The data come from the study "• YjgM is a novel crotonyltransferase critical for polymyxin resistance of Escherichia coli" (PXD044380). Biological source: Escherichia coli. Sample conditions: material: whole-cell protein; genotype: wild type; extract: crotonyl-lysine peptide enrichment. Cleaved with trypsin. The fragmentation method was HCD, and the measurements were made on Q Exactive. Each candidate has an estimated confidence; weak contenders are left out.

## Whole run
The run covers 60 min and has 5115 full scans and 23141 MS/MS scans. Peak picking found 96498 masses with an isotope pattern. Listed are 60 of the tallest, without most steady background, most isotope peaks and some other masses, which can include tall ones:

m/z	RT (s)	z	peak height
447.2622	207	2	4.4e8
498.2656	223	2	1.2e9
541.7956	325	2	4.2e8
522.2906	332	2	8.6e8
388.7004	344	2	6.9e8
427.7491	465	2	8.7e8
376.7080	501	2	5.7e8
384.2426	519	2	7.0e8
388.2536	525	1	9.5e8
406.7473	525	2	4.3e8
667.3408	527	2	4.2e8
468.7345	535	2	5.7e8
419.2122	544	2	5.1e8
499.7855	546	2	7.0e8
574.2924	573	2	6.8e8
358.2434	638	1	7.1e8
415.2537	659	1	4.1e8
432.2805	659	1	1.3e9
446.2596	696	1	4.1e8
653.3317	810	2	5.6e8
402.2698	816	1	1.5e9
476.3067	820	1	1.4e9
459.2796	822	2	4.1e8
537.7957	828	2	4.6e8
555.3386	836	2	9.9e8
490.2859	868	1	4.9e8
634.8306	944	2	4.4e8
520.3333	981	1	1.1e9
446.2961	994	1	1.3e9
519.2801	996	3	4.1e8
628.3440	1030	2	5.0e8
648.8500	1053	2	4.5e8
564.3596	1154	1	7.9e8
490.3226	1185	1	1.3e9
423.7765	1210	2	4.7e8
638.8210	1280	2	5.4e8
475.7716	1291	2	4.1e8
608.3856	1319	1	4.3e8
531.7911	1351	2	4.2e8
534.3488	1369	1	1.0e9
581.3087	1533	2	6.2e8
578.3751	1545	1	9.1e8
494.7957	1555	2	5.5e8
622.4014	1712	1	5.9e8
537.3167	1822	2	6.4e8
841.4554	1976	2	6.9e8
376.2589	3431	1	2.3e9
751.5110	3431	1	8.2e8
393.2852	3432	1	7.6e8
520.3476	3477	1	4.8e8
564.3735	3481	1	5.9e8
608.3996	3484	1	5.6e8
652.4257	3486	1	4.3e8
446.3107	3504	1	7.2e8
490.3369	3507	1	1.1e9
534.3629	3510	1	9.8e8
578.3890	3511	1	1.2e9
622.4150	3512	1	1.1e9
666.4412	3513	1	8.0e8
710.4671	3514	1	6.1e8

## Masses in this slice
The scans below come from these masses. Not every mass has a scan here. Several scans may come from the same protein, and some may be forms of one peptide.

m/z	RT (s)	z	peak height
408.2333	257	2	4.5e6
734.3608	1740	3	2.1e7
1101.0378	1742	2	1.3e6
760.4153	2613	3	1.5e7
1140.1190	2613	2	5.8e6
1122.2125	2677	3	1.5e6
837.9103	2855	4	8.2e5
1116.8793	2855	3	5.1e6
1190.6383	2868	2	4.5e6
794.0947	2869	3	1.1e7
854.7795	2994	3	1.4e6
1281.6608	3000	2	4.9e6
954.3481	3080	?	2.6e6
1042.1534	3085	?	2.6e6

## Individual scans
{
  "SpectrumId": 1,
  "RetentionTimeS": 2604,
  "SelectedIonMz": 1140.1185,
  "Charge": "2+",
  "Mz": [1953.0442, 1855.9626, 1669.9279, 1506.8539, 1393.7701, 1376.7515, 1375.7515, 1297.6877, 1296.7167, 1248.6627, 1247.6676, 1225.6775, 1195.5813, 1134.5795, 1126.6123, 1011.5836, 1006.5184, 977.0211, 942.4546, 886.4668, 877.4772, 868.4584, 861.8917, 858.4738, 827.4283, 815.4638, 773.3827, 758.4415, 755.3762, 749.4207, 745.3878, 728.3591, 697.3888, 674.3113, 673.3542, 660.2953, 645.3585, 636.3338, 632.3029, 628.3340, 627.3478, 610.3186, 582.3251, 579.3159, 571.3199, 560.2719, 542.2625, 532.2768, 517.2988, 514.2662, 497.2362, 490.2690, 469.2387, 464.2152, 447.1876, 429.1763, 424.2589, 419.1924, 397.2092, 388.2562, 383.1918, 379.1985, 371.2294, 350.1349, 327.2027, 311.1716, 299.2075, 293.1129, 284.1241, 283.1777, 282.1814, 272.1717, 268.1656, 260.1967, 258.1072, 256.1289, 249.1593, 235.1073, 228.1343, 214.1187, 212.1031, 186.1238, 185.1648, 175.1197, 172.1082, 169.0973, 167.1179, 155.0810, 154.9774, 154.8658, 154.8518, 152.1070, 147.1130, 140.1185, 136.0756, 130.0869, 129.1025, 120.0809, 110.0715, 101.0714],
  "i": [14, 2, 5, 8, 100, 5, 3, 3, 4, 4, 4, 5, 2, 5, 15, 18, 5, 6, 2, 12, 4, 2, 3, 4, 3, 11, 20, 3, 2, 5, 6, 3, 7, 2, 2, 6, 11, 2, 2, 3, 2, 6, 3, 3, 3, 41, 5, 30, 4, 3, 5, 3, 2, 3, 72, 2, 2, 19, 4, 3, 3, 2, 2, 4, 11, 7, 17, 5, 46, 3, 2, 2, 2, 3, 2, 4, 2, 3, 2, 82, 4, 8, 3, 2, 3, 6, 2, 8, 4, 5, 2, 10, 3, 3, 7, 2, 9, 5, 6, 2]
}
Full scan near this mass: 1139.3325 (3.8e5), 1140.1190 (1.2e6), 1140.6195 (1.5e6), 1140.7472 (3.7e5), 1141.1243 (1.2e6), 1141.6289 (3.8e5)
Labelled peaks:
101.0714: Imm-Q
129.1025: y1-H2O+
130.0869: y1-NH3+
136.0756: Imm-Y
147.1130: y1+
155.0810: internal PG
169.0973: internal PA
186.1238: a3+
214.1187: b3+
258.1072: internal QE
260.1967: y2+
268.1656: internal IPG
282.1814: internal IPA
284.1241: internal PGE
293.1129: internal EY
299.2075: a4+
327.2027: b4+
350.1349: internal GEY
371.2294: y3-NH3+
383.1918: internal PAVD
388.2562: y3+
397.2092: internal IPGE
424.2589: b5+
447.1876: internal PGEY
517.2988: y4+
560.2719: internal PGEYI
579.3159: internal PAVDK[+68.0262]
582.3251: a7+
610.3186: b7+
627.3478: y5-H2O+
628.3340: y5-NH3+
636.3338: internal PAVDK[+68.0262]G
645.3585: y5+
697.3888: y12++
745.3878: a8+
755.3762: b8-H2O+
758.4415: y6+
773.3827: b8+
815.4638: y7+
858.4738: a9+
868.4584: b9-H2O+
886.4668: b9+
977.0211: y17++
1011.5836: y8+
1126.6123: y9+
1225.6775: y10+
1296.7167: y11+
1375.7515: y12-H2O+
1376.7515: y12-NH3+
1393.7701: y12+
1506.8539: y13+
1669.9279: y14+
1953.0442: y17+
Peptide call: GGVIPGEYIPAVDK[+68.0262]GIQEQLK
P(correct): 99%
From: Elongation factor G (fusA, P0A6N0)

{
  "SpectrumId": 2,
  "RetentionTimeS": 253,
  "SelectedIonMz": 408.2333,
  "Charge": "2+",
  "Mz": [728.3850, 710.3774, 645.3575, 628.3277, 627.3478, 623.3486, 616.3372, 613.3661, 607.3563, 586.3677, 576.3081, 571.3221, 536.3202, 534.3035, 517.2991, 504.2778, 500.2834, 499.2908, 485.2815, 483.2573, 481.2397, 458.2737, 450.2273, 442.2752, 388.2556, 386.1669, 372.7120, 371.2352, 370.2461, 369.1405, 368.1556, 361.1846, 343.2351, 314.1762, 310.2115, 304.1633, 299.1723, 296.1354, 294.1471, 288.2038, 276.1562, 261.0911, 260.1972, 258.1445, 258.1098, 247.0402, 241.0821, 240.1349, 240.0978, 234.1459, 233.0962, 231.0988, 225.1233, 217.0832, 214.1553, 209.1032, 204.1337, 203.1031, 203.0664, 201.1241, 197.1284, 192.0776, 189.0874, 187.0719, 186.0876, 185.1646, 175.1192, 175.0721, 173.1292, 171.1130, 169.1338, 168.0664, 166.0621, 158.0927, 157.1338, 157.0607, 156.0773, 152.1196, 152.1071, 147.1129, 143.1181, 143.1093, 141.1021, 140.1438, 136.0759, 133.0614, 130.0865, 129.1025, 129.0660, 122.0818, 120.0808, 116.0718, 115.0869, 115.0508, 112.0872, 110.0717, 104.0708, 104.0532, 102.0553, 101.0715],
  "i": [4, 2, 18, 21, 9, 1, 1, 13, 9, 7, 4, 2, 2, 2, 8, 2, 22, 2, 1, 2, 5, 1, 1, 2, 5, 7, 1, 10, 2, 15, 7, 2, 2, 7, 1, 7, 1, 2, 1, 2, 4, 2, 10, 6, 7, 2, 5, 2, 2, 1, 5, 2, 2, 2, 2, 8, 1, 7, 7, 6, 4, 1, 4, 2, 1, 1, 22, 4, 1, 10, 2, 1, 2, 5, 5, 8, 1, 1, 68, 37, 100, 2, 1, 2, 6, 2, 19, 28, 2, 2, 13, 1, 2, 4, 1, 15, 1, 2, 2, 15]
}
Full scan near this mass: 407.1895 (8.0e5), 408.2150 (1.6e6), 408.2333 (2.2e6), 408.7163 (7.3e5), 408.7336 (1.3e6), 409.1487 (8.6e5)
Against scan 1, this peptide measures about 1463.77 Da lighter. Recurring here: scan 1's y1+, y2+, y3+, y4+ and y5+.
Labelled peaks:
101.0715: Imm-Q
102.0553: Imm-E
129.1025: y1-H2O+
130.0865: y1-NH3+
143.1181: a2+
147.1129: y1+
171.1130: b2+
260.1972: y2+
299.1723: b3+
314.1762: y5-H2O++
368.1556: internal QEQ-H2O
370.2461: y3-H2O+
386.1669: internal QEQ
388.2556: y3+
499.2908: y4-H2O+
517.2991: y4+
627.3478: y5-H2O+
628.3277: y5-NH3+
645.3575: y5+
Peptide call: GIQEQLK
P(correct): 85%
From: Elongation factor G (fusA, P0A6N0)

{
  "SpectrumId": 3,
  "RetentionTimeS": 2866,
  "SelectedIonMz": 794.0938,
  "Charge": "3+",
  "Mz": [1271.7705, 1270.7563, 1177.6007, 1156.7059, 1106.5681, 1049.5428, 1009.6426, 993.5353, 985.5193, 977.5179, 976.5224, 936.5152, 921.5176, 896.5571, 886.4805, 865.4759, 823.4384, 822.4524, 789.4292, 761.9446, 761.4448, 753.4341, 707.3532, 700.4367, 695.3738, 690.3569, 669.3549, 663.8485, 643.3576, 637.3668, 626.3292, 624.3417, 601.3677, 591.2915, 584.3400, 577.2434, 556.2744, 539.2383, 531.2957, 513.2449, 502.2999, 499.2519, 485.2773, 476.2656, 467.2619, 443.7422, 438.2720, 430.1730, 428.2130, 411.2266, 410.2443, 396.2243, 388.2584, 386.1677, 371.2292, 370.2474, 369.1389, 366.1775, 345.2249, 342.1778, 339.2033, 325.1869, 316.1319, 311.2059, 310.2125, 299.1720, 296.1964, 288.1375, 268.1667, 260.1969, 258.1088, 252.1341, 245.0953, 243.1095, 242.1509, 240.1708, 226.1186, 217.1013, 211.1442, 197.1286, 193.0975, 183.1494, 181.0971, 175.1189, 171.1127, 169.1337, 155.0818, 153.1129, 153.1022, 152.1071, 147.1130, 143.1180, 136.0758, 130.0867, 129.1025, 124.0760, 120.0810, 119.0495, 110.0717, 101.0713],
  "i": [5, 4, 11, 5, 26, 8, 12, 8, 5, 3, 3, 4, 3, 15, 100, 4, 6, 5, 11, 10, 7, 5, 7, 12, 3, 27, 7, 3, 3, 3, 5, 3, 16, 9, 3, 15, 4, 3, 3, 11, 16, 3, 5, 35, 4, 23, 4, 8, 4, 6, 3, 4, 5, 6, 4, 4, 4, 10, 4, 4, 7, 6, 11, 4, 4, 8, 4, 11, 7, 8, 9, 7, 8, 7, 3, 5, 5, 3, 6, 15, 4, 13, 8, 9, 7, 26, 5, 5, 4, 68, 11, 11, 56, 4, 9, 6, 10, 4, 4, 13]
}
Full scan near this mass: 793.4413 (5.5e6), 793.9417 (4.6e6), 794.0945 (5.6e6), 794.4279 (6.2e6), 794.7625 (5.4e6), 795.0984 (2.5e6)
Labelled peaks:
101.0713: Imm-Q
136.0758: Imm-Y
143.1180: a2+
153.1022: b2-H2O+
171.1127: b2+
175.1189: y1+
226.1186: internal AGP
242.1509: internal LAG
268.1667: internal GPL
296.1964: internal PVV
299.1720: b3+
325.1869: internal K[+68.0262]AG
339.2033: internal AGPL
345.2249: y3+
386.1677: internal QEQ
411.2266: internal PVVD
428.2130: b4+
438.2720: internal QLK[+68.0262]
443.7422: y8++
476.2656: y4+
499.2519: internal IQEQ
556.2744: b5+
591.2915: y5+
669.3549: b6+
690.3569: y6+
789.4292: y7+
865.4759: b7+
886.4805: y8+
936.5152: b8+
993.5353: b9+
1049.5428: y9+
1106.5681: y10+
1177.6007: y11+
Peptide call: GIQEQLK[+68.0262]AGPLAGYPVVDMGIR
P(correct): 99%
From: Elongation factor G (fusA, P0A6N0)

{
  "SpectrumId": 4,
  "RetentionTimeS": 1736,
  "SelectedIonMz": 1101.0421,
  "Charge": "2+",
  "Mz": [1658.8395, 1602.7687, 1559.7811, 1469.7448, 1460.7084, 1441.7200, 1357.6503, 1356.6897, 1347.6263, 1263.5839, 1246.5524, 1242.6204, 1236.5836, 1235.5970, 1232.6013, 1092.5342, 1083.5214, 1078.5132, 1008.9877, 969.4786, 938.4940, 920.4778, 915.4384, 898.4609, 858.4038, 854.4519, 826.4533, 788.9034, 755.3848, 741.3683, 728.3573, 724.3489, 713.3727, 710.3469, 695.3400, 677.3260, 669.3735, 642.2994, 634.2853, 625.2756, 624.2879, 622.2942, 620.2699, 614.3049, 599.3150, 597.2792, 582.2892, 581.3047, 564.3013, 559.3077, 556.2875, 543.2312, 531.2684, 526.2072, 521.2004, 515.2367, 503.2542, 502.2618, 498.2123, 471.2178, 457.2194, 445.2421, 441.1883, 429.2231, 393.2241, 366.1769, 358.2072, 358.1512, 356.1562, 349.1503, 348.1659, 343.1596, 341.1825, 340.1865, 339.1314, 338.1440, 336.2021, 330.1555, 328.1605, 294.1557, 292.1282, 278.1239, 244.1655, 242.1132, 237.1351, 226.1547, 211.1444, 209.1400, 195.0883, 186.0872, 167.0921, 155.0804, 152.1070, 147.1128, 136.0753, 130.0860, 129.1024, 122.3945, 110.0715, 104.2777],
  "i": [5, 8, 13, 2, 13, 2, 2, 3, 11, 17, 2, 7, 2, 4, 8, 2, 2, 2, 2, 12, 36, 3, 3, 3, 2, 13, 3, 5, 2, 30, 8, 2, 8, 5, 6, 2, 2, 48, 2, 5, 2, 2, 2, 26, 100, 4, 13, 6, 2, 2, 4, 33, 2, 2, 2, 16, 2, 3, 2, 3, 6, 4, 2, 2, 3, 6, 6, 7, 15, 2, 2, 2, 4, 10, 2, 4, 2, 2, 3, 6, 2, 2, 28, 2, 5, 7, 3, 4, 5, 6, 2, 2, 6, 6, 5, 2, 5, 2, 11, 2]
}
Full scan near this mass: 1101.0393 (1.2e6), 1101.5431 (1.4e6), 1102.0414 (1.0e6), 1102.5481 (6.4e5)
Labelled peaks:
110.0715: Imm-H
129.1024: y1-H2O+
130.0860: y1-NH3+
136.0753: Imm-Y
147.1128: y1+
155.0804: internal PG
167.0921: internal GH-CO
186.0872: b2+
195.0883: internal GH
209.1400: internal HV-CO
211.1444: internal PL
226.1547: y2-H2O+
237.1351: internal HV
242.1132: internal PGS
244.1655: y2+
292.1282: internal QY
294.1557: internal GHV
336.2021: internal HVV
340.1865: internal PLE
341.1825: y3-NH3+
349.1503: b3+
356.1562: internal PGSN
358.1512: internal YGH
358.2072: y3+
393.2241: internal GHVV
445.2421: y4+
457.2194: internal YGHV
502.2618: y5+
515.2367: a5+
526.2072: b5-NH3+
543.2312: b5+
581.3047: y6-H2O+
582.2892: y6-NH3+
599.3150: y6+
614.3049: a6+
624.2879: b6-H2O+
625.2756: b6-NH3+
642.2994: b6+
710.3469: y7-H2O+
713.3727: a7+
728.3573: y7+
741.3683: b7+
826.4533: a8+
854.4519: b8+
898.4609: y16++
920.4778: y9-H2O+
938.4940: y9+
969.4786: b9+
1092.5342: parent-NH3++
1232.6013: y11+
1246.5524: b11-NH3+
1263.5839: b11+
1347.6263: y12+
1460.7084: y13+
1559.7811: y14+
1602.7687: b14+
1658.8395: y15+
Peptide call: GQYGHVVIDMYPLEPGSNPK
P(correct): 99%
From: Elongation factor G (fusA, P0A6N0)

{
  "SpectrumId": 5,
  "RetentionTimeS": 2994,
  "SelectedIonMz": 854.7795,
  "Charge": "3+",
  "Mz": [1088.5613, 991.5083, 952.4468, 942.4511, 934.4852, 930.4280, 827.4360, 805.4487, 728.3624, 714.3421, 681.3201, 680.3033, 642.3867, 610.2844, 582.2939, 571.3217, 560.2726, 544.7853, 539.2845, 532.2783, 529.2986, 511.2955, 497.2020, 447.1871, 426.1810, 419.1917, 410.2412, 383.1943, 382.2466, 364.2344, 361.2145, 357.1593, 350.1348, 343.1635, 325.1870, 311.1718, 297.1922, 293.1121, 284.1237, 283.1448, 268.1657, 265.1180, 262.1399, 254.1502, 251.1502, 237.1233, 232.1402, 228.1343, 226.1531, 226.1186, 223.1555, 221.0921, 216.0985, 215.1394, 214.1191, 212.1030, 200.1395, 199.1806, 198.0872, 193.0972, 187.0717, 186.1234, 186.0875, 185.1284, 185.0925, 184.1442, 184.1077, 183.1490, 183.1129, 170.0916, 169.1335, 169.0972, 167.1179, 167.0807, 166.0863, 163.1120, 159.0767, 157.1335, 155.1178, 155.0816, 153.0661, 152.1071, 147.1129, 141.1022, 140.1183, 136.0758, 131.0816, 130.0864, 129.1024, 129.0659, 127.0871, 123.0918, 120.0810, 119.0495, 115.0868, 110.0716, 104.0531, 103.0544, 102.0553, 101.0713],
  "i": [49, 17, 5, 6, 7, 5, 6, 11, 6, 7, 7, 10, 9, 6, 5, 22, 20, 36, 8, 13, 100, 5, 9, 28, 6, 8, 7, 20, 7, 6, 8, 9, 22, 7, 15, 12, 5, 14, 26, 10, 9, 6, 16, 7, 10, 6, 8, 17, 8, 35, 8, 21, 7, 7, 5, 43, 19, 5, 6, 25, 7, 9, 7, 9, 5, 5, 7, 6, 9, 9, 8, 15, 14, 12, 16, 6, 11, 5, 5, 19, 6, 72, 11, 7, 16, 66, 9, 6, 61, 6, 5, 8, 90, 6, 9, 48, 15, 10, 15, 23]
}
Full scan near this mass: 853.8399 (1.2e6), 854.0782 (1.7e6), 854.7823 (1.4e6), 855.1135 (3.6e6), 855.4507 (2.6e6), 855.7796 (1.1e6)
Labelled peaks:
102.0553: Imm-E
120.0810: Imm-F
129.1024: y1-H2O+
130.0864: y1-NH3+
136.0758: Imm-Y
147.1129: y1+
193.0972: a2+
214.1191: internal GGV
221.0921: b2+
262.1399: y2+
268.1657: internal IPG
284.1237: internal PGE
311.1718: internal K[+68.0262]GG
343.1635: internal IND
350.1348: b3+
383.1943: internal PAVD
410.2412: internal K[+68.0262]GGV
447.1871: internal PGEY
497.2020: b4+
529.2986: y5+
539.2845: internal NDIK[+68.0262]
544.7853: y10++
560.2726: internal PGEYI
582.2939: a5+
610.2844: b5+
642.3867: y6+
805.4487: y7+
934.4852: y8+
952.4468: b8+
991.5083: y9+
1088.5613: y10+
Peptide call: GYEFINDIK[+68.0262]GGVIPGEYIPAVDK
P(correct): 99%
From: Elongation factor G (fusA, P0A6N0)

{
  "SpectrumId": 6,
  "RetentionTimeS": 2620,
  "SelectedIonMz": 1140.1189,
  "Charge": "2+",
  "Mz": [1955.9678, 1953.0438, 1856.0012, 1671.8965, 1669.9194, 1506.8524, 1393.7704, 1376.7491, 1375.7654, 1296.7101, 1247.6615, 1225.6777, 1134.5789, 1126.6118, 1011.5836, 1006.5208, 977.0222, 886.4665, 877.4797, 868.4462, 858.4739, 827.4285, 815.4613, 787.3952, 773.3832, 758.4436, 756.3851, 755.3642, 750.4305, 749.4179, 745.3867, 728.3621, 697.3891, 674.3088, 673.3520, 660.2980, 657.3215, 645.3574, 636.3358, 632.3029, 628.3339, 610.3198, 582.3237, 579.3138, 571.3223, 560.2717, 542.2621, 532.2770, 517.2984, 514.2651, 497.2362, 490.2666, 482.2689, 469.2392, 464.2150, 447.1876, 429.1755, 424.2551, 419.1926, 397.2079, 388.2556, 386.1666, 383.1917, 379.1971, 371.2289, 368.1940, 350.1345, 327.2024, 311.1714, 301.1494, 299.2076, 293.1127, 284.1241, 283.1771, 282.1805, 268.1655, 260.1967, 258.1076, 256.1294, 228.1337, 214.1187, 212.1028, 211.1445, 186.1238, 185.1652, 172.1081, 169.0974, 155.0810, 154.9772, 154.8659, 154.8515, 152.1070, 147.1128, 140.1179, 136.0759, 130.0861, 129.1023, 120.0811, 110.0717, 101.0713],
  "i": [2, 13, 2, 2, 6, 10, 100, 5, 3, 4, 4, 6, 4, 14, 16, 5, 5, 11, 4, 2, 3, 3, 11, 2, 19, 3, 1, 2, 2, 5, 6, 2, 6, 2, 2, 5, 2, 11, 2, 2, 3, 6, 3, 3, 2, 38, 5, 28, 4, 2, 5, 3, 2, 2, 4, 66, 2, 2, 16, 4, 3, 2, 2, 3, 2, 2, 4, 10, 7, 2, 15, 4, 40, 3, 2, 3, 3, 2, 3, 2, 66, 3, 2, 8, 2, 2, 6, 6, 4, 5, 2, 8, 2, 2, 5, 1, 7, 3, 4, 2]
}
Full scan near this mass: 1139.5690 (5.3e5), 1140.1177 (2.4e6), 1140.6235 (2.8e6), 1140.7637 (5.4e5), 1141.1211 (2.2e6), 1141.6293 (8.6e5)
Same precursor as scan 1 and at about the same time. Recurring here: scan 1's y10+, y11+, y12+, y12++, y13+, y14+, y17+ and y17++.
Labelled peaks:
101.0713: Imm-Q
129.1023: y1-H2O+
130.0861: y1-NH3+
136.0759: Imm-Y
147.1128: y1+
155.0810: internal PG
169.0974: internal PA
186.1238: a3+
211.1445: internal IP
214.1187: b3+
258.1076: internal QE
260.1967: y2+
268.1655: internal IPG
282.1805: internal IPA
284.1241: internal PGE
293.1127: internal EY
299.2076: a4+
327.2024: b4+
350.1345: internal GEY
371.2289: y3-NH3+
383.1917: internal PAVD
386.1666: internal QEQ
388.2556: y3+
397.2079: internal IPGE
424.2551: b5+
447.1876: internal PGEY
517.2984: y4+
560.2717: internal PGEYI
579.3138: internal PAVDK[+68.0262]
582.3237: a7+
610.3198: b7+
628.3339: y5-NH3+
636.3358: internal PAVDK[+68.0262]G
645.3574: y5+
657.3215: internal PGEYIP
697.3891: y12++
745.3867: a8+
758.4436: y6+
773.3832: b8+
815.4613: y7+
858.4739: a9+
886.4665: b9+
977.0222: y17++
1011.5836: y8+
1126.6118: y9+
1225.6777: y10+
1296.7101: y11+
1375.7654: y12-H2O+
1376.7491: y12-NH3+
1393.7704: y12+
1506.8524: y13+
1669.9194: y14+
1953.0438: y17+
Peptide call: GGVIPGEYIPAVDK[+68.0262]GIQEQLK
P(correct): 99%
From: Elongation factor G (fusA, P0A6N0)

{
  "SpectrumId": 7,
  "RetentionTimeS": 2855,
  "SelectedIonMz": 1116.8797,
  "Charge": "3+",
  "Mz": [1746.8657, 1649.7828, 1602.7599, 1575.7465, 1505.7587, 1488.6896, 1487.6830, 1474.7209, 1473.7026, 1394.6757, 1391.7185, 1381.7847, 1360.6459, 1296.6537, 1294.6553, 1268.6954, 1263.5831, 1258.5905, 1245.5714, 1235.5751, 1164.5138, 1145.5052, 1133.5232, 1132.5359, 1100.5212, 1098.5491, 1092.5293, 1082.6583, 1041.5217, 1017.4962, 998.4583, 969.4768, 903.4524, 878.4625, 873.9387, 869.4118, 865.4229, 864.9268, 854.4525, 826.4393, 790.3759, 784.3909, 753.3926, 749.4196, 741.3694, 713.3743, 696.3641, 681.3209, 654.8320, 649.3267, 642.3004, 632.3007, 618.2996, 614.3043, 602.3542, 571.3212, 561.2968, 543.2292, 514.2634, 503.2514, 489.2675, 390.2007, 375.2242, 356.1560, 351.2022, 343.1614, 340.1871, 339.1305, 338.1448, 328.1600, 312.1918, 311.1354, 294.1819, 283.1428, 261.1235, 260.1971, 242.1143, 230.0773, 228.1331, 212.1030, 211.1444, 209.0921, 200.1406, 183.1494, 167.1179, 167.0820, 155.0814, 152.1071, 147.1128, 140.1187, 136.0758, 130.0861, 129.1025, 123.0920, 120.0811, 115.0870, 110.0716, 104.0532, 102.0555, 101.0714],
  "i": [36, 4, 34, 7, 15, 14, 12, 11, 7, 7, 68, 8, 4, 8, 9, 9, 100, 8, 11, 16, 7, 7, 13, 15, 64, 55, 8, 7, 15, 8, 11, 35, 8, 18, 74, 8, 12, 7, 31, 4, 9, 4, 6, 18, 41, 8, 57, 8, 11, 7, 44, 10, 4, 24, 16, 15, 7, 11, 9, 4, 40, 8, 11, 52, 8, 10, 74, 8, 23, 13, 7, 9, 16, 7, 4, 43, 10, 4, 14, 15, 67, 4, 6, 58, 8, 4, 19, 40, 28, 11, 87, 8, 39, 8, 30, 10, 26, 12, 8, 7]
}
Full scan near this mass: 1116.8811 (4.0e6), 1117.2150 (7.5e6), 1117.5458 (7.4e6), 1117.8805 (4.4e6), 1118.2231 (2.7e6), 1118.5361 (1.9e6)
Against scan 4, this peptide measures about 1147.55 Da heavier. Shared peaks include that scan's b5+, b6+, b7+, b8+, b9+, b11+, b14+ and y1+. Moved by the same mass: that scan's y2+ to 1391.7185 (y11+ here), y3+ to 1505.7587 (y12+ here), y6+ to 1746.8657 (y15+ here).
Labelled peaks:
101.0714: Imm-Q
102.0555: Imm-E
104.0532: Imm-M
110.0716: Imm-H
120.0811: Imm-F
129.1025: y1-H2O+
130.0861: y1-NH3+
136.0758: Imm-Y
147.1128: y1+
155.0814: internal PG
183.1494: internal PL-CO
200.1406: internal IN-CO
211.1444: internal PL
212.1030: internal NP
228.1331: internal IN
230.0773: internal ND
242.1143: internal PGS
260.1971: y2+
261.1235: internal YP
294.1819: internal PK[+68.0262]
340.1871: internal PLE
343.1614: internal IND
351.2022: internal PK[+68.0262]G
356.1560: internal PGSN
375.2242: y3+
390.2007: internal EFI
489.2675: y4+
503.2514: internal YPLE
514.2634: internal PK[+68.0262]GY
543.2292: b5+
602.3542: y5+
614.3043: a6+
632.3007: b11++
642.3004: b6+
649.3267: internal PGSNPK[+68.0262]
696.3641: y11++
713.3743: a7+
741.3694: b7+
749.4196: y6+
753.3926: y12++
790.3759: internal PK[+68.0262]GYEF
854.4525: b8+
864.9268: y15-H2O++
865.4229: y15-NH3++
873.9387: y15++
878.4625: y7+
969.4768: b9+
1041.5217: y8+
1098.5491: y9+
1100.5212: b10+
1245.5714: b11-H2O+
1263.5831: b11+
1294.6553: y10+
1360.6459: b12+
1391.7185: y11+
1473.7026: b13+
1505.7587: y12+
1602.7599: b14+
1746.8657: y15+
Peptide call: GQYGHVVIDMYPLEPGSNPK[+68.0262]GYEFINDIK
P(correct): 99%
From: Elongation factor G (fusA, P0A6N0)

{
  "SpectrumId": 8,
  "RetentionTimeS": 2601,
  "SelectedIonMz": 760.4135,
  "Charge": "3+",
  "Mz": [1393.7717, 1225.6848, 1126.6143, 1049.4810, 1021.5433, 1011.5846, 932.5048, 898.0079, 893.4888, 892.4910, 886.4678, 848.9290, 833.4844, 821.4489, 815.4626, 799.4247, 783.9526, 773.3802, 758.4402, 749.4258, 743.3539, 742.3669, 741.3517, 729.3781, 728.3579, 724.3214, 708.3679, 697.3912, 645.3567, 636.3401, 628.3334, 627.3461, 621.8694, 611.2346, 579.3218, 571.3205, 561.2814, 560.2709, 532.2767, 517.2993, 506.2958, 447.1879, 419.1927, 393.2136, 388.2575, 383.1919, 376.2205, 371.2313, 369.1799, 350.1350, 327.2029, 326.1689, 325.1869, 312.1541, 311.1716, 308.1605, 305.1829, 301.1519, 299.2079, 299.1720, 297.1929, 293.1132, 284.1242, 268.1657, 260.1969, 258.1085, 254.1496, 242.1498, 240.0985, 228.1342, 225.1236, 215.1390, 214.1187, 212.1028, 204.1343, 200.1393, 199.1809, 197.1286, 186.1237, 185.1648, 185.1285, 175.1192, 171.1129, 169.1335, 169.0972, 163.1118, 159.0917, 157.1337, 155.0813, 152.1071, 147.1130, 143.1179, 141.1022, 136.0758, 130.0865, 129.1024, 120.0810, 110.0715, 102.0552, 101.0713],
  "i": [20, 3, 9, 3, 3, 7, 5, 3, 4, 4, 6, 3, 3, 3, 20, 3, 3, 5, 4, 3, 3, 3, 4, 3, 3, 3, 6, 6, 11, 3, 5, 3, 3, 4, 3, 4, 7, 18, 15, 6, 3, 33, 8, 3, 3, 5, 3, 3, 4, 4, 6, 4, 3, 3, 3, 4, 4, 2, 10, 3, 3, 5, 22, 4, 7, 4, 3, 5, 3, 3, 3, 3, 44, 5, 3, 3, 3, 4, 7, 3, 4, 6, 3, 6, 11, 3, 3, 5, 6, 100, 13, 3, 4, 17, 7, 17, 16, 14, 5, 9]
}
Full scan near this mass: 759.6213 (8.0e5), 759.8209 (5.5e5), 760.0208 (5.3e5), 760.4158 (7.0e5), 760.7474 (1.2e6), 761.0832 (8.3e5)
The same neutral mass as scan 1, in a different charge state and at about the same time. Recurring here: that scan's y5+, y6+, y7+, y8+, y9+, y10+, y12+ and y12++.
Labelled peaks:
101.0713: Imm-Q
102.0552: Imm-E
129.1024: y1-H2O+
130.0865: y1-NH3+
136.0758: Imm-Y
147.1130: y1+
186.1237: a3+
214.1187: b3+
260.1969: y2+
268.1657: internal IPG
284.1242: internal PGE
299.1720: internal GIQ
299.2079: a4+
327.2029: b4+
350.1350: internal GEY
369.1799: internal DK[+68.0262]G
371.2313: y3-NH3+
383.1919: internal PAVD
388.2575: y3+
447.1879: internal PGEY
506.2958: y8++
517.2993: y4+
560.2709: internal PGEYI
627.3461: y5-H2O+
628.3334: y5-NH3+
636.3401: internal PAVDK[+68.0262]G
645.3567: y5+
697.3912: y12++
758.4402: y6+
773.3802: b8+
815.4626: y7+
886.4678: b9+
1011.5846: y8+
1126.6143: y9+
1225.6848: y10+
1393.7717: y12+
Peptide call: GGVIPGEYIPAVDK[+68.0262]GIQEQLK
P(correct): 99%
From: Elongation factor G (fusA, P0A6N0)

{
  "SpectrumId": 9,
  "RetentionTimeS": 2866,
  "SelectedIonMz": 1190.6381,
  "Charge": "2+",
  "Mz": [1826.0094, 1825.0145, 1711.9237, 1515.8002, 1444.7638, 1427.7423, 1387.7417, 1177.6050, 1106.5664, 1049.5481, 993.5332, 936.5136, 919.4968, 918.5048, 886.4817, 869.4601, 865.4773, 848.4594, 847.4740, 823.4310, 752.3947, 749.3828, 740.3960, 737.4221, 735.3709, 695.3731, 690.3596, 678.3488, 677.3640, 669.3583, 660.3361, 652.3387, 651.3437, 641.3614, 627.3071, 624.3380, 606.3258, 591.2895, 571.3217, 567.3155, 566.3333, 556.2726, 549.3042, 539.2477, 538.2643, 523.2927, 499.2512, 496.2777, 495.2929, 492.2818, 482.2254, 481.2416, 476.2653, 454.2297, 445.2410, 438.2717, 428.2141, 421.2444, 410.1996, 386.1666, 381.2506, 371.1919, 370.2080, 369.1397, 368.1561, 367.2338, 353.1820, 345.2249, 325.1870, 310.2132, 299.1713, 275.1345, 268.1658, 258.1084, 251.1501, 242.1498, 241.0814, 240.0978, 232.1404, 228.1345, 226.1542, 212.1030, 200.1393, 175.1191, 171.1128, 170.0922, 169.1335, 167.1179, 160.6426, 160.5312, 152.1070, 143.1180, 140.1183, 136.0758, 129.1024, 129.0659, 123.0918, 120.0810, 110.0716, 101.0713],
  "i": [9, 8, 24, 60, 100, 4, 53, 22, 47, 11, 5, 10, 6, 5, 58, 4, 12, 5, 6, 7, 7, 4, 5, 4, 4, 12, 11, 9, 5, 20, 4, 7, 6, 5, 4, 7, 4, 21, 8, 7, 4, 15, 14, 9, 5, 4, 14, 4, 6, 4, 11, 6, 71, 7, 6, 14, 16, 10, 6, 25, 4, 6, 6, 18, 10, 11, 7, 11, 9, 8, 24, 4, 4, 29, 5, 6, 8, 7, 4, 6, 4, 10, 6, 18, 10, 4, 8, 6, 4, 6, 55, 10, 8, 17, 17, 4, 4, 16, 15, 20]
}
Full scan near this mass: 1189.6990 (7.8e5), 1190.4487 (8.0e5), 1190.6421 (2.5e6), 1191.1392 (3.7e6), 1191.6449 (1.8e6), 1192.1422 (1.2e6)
The same neutral mass as scan 3, at another charge and at about the same time. Recurring here: scan 3's y3+, y4+, y5+, y6+, y8+, y9+, y10+ and y11+.
Labelled peaks:
101.0713: Imm-Q
129.0659: internal AG
136.0758: Imm-Y
143.1180: a2+
171.1128: b2+
175.1191: y1+
240.0978: internal QE-H2O
242.1498: internal IQ
258.1084: internal QE
268.1658: internal K[+68.0262]A
299.1713: b3+
310.2132: internal LK[+68.0262]
325.1870: internal K[+68.0262]AG
345.2249: y3+
353.1820: internal IQE-H2O
368.1561: internal QEQ-H2O
371.1919: internal IQE
381.2506: internal LK[+68.0262]A
386.1666: internal QEQ
410.1996: b4-H2O+
428.2141: b4+
438.2717: internal QLK[+68.0262]
476.2653: y4+
499.2512: internal IQEQ
538.2643: b5-H2O+
539.2477: b5-NH3+
556.2726: b5+
567.3155: internal EQLK[+68.0262]
591.2895: y5+
641.3614: a6+
651.3437: b6-H2O+
669.3583: b6+
690.3596: y6+
847.4740: b7-H2O+
848.4594: b7-NH3+
865.4773: b7+
869.4601: y8-NH3+
886.4817: y8+
918.5048: b8-H2O+
919.4968: b8-NH3+
936.5136: b8+
993.5332: b9+
1049.5481: y9+
1106.5664: y10+
1177.6050: y11+
1387.7417: y13+
1427.7423: y14-NH3+
1444.7638: y14+
1515.8002: y15+
1711.9237: y16+
1825.0145: y17+
1826.0094: y17+ 13C
Peptide call: GIQEQLK[+68.0262]AGPLAGYPVVDMGIR
P(correct): 99%
From: Elongation factor G (fusA, P0A6N0)

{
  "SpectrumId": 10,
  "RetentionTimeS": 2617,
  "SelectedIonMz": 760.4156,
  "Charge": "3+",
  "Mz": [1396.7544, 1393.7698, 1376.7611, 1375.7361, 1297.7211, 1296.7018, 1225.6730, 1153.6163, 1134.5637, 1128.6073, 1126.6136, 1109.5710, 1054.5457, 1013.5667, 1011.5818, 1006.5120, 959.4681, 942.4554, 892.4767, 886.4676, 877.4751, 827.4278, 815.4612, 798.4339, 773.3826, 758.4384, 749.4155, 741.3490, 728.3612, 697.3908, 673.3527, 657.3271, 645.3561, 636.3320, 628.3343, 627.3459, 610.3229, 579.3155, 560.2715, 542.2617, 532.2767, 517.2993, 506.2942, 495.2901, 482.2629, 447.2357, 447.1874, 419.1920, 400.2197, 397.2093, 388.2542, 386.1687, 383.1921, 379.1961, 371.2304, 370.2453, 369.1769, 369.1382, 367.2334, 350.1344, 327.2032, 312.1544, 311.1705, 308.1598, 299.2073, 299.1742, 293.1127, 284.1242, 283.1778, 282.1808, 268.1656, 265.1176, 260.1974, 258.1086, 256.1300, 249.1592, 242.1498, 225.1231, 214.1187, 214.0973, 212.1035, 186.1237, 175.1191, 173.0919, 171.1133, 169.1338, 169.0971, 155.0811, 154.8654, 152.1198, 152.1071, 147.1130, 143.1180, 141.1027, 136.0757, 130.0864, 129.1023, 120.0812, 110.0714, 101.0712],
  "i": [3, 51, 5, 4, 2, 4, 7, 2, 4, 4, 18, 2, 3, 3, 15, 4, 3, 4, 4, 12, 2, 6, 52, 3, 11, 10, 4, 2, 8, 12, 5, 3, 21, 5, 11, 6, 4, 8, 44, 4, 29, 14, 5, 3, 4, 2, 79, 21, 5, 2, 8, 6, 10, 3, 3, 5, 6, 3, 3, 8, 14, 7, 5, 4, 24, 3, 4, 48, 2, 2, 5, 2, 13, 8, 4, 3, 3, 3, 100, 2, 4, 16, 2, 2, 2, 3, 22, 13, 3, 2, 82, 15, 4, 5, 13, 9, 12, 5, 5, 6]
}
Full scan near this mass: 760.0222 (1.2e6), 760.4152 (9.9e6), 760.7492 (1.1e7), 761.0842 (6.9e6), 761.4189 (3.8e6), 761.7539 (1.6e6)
Same neutral mass as scan 6, at another charge and at about the same time. Shared peaks include that scan's y6+, y7+, y8+, y9+, y10+, y11+, y12+ and y12++.
Labelled peaks:
101.0712: Imm-Q
129.1023: y1-H2O+
130.0864: y1-NH3+
136.0757: Imm-Y
141.1027: internal PA-CO
143.1180: internal AV-CO
147.1130: y1+
155.0811: internal PG
169.0971: internal PA
171.1133: internal AV
186.1237: a3+
214.1187: b3+
242.1498: internal IQ
258.1086: internal QE
260.1974: y2+
265.1176: internal EY-CO
268.1656: internal IPG
282.1808: internal IPA
284.1242: internal PGE
293.1127: internal EY
299.2073: a4+
312.1544: internal DK[+68.0262]
327.2032: b4+
350.1344: internal GEY
367.2334: internal K[+68.0262]GI
369.1769: internal DK[+68.0262]G
370.2453: y3-H2O+
371.2304: y3-NH3+
383.1921: internal PAVD
386.1687: internal QEQ
388.2542: y3+
397.2093: internal IPGE
447.1874: internal PGEY
482.2629: internal AVDK[+68.0262]
495.2901: internal K[+68.0262]GIQ
506.2942: y8++
517.2993: y4+
560.2715: internal PGEYI
579.3155: internal PAVDK[+68.0262]
610.3229: b7+
627.3459: y5-H2O+
628.3343: y5-NH3+
636.3320: internal PAVDK[+68.0262]G
645.3561: y5+
657.3271: internal PGEYIP
697.3908: y12++
758.4384: y6+
773.3826: b8+
798.4339: y7-NH3+
815.4612: y7+
886.4676: b9+
1011.5818: y8+
1054.5457: b11+
1109.5710: y9-NH3+
1126.6136: y9+
1153.6163: b12+
1225.6730: y10+
1296.7018: y11+
1376.7611: y12-NH3+
1393.7698: y12+
Peptide call: GGVIPGEYIPAVDK[+68.0262]GIQEQLK
P(correct): 99%
From: Elongation factor G (fusA, P0A6N0)

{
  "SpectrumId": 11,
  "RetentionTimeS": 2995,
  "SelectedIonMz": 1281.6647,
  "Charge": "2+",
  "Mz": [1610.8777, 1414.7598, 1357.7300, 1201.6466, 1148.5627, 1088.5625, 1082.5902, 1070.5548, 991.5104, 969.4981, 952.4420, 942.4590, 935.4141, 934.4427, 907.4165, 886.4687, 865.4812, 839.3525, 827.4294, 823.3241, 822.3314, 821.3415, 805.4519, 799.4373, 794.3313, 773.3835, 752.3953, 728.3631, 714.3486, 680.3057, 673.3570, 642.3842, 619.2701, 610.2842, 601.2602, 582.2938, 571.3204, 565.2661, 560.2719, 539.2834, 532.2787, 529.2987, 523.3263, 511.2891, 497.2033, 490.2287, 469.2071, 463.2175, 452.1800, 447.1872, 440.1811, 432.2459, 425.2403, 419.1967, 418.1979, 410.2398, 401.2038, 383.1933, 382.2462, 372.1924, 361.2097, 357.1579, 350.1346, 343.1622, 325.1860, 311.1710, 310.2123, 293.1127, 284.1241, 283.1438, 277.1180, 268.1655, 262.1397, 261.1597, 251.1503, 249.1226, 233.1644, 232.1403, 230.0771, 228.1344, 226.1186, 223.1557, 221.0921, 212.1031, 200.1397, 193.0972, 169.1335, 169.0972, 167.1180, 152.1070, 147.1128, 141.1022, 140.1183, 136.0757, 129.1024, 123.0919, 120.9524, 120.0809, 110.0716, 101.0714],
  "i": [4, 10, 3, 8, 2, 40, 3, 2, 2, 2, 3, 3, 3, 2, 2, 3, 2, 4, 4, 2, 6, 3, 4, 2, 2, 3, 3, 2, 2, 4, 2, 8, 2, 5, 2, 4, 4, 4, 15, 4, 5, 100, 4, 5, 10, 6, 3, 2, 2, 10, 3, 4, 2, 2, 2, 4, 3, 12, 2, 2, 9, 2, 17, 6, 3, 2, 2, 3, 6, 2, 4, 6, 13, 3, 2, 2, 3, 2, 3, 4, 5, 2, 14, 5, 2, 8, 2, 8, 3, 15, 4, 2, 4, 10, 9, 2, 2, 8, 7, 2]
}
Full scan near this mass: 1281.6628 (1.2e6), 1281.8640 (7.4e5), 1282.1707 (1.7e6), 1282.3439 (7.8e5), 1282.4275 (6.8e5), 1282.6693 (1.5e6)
The same neutral mass as scan 5, at another charge and at about the same time. Shared peaks include scan 5's b8+, y1+, y2+, y5+, y6+, y7+, y9+ and y10+.
Labelled peaks:
120.0809: Imm-F
129.1024: y1-H2O+
136.0757: Imm-Y
141.1022: internal PA-CO
147.1128: y1+
169.0972: internal PA
193.0972: a2+
200.1397: internal IN-CO
221.0921: b2+
228.1344: internal IN
230.0771: internal ND
233.1644: internal FI-CO
249.1226: internal EF-CO
261.1597: internal FI
262.1397: y2+
268.1655: internal IPG
277.1180: internal EF
284.1241: internal PGE
293.1127: internal YE
310.2123: internal IK[+68.0262]
311.1710: internal K[+68.0262]GG
343.1622: internal IND
350.1346: b3+
361.2097: y3+
383.1933: internal PAVD
410.2398: internal K[+68.0262]GGV
425.2403: internal DIK[+68.0262]
432.2459: y4+
440.1811: internal YEF
447.1872: internal PGEY
463.2175: internal GEYI
469.2071: a4+
490.2287: internal FIND
497.2033: b4+
511.2891: y5-H2O+
529.2987: y5+
539.2834: internal NDIK[+68.0262]
560.2719: internal PGEYI
582.2938: a5+
610.2842: b5+
642.3842: y6+
805.4519: y7+
821.3415: b7-H2O+
822.3314: b7-NH3+
839.3525: b7+
935.4141: b8-NH3+
952.4420: b8+
991.5104: y9+
1070.5548: y10-H2O+
1088.5625: y10+
1148.5627: b9+
1201.6466: y11+
1357.7300: y13+
1414.7598: y14+
1610.8777: y15+
Peptide call: GYEFINDIK[+68.0262]GGVIPGEYIPAVDK
P(correct): 99%
From: Elongation factor G (fusA, P0A6N0)

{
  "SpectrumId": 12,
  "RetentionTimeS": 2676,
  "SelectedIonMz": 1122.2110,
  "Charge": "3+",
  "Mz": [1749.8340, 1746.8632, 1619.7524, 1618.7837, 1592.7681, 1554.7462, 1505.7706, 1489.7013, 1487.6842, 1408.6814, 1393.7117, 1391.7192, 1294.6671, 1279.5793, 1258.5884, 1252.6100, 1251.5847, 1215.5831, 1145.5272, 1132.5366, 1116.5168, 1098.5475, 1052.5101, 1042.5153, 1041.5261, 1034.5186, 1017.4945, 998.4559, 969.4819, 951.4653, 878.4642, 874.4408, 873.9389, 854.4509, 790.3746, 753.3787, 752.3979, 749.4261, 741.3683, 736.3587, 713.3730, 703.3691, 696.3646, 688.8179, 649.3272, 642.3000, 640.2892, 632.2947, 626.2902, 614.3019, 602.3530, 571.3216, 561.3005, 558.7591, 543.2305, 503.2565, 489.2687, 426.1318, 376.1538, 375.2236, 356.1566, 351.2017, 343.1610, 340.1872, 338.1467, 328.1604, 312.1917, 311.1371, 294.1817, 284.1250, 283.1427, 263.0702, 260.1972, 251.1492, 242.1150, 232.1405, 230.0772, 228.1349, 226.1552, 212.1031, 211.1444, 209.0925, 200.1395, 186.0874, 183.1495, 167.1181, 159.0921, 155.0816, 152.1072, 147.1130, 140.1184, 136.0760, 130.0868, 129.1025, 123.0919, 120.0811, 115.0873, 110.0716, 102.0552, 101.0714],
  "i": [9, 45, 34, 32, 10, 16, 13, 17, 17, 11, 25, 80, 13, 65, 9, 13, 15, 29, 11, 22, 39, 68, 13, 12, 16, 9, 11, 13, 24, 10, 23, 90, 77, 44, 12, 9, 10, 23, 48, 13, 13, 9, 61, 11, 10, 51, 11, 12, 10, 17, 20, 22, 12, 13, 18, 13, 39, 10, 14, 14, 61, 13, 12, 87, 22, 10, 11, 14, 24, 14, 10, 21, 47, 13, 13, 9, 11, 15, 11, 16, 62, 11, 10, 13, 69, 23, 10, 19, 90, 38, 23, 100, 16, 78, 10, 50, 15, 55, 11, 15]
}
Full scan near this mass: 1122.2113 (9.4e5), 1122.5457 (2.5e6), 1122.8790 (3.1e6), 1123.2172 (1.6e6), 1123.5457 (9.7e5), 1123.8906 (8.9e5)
Relative to scan 7, the neutral mass is about 15.99 Da heavier. Shared peaks include that scan's y9+, y10+, y11+, y11++, y12+, y12++, y15+ and y15++. Shifted by that mass, divided by the ion's charge: scan 7's b10+ to 1116.5168, b11+ to 1279.5793, b11++ to 640.2892, b13+ to 1489.7013.
Labelled peaks:
101.0714: Imm-Q
102.0552: Imm-E
110.0716: Imm-H
120.0811: Imm-F
129.1025: y1-H2O+
130.0868: y1-NH3+
136.0760: Imm-Y
147.1130: y1+
155.0816: internal PG
183.1495: internal PL-CO
186.0874: b2+
200.1395: internal IN-CO
211.1444: internal PL
212.1031: internal NP
228.1349: internal IN
230.0772: internal ND
242.1150: internal PGS
260.1972: y2+
263.0702: internal DM[+15.9949]
284.1250: internal EPG
294.1817: internal PK[+68.0262]
340.1872: internal PLE
343.1610: internal IND
351.2017: internal PK[+68.0262]G
356.1566: internal PGSN
375.2236: y3+
376.1538: internal IDM[+15.9949]
426.1318: internal DM[+15.9949]Y
489.2687: y4+
543.2305: b5+
558.7591: b10++
602.3530: y5+
614.3019: a6+
640.2892: b11++
642.3000: b6+
649.3272: internal PGSNPK[+68.0262]
688.8179: b12++
696.3646: y11++
713.3730: a7+
736.3587: b13-H2O++
741.3683: b7+
749.4261: y6+
753.3787: y12++
790.3746: internal PK[+68.0262]GYEF
854.4509: b8+
873.9389: y15++
874.4408: y15++ 13C
878.4642: y7+
951.4653: b9-H2O+
969.4819: b9+
1034.5186: y18-H2O++
1041.5261: y8+
1052.5101: b10-CH4SO+
1098.5475: y9+
1116.5168: b10+
1215.5831: b11-CH4SO+
1251.5847: a11+
1279.5793: b11+
1294.6671: y10+
1391.7192: y11+
1489.7013: b13+
1505.7706: y12+
1746.8632: y15+
Peptide call: GQYGHVVIDM[+15.9949]YPLEPGSNPK[+68.0262]GYEFINDIK
P(correct): 99%
From: Elongation factor G (fusA, P0A6N0)

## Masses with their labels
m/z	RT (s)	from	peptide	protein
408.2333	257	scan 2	GIQEQLK	fusA
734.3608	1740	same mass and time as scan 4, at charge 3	GQYGHVVIDMYPLEPGSNPK	fusA
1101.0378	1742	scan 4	GQYGHVVIDMYPLEPGSNPK	fusA
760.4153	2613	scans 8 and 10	GGVIPGEYIPAVDK[+68.0262]GIQEQLK	fusA
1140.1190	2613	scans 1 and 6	GGVIPGEYIPAVDK[+68.0262]GIQEQLK	fusA
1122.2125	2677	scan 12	GQYGHVVIDM[+15.9949]YPLEPGSNPK[+68.0262]GYEFINDIK	fusA
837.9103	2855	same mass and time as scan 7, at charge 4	GQYGHVVIDMYPLEPGSNPK[+68.0262]GYEFINDIK	fusA
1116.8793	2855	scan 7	GQYGHVVIDMYPLEPGSNPK[+68.0262]GYEFINDIK	fusA
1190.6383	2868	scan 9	GIQEQLK[+68.0262]AGPLAGYPVVDMGIR	fusA
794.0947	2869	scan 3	GIQEQLK[+68.0262]AGPLAGYPVVDMGIR	fusA
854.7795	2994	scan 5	GYEFINDIK[+68.0262]GGVIPGEYIPAVDK	fusA
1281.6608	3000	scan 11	GYEFINDIK[+68.0262]GGVIPGEYIPAVDK	fusA
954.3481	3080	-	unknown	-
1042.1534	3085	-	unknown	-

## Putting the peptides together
- Scans 1, 2, 3, 4, 5, 6, 7, 8, 9, 10, 11 and 12: 6 peptides of Elongation factor G (fusA, P0A6N0). These scans cover residues 513-577 of its 704 residues.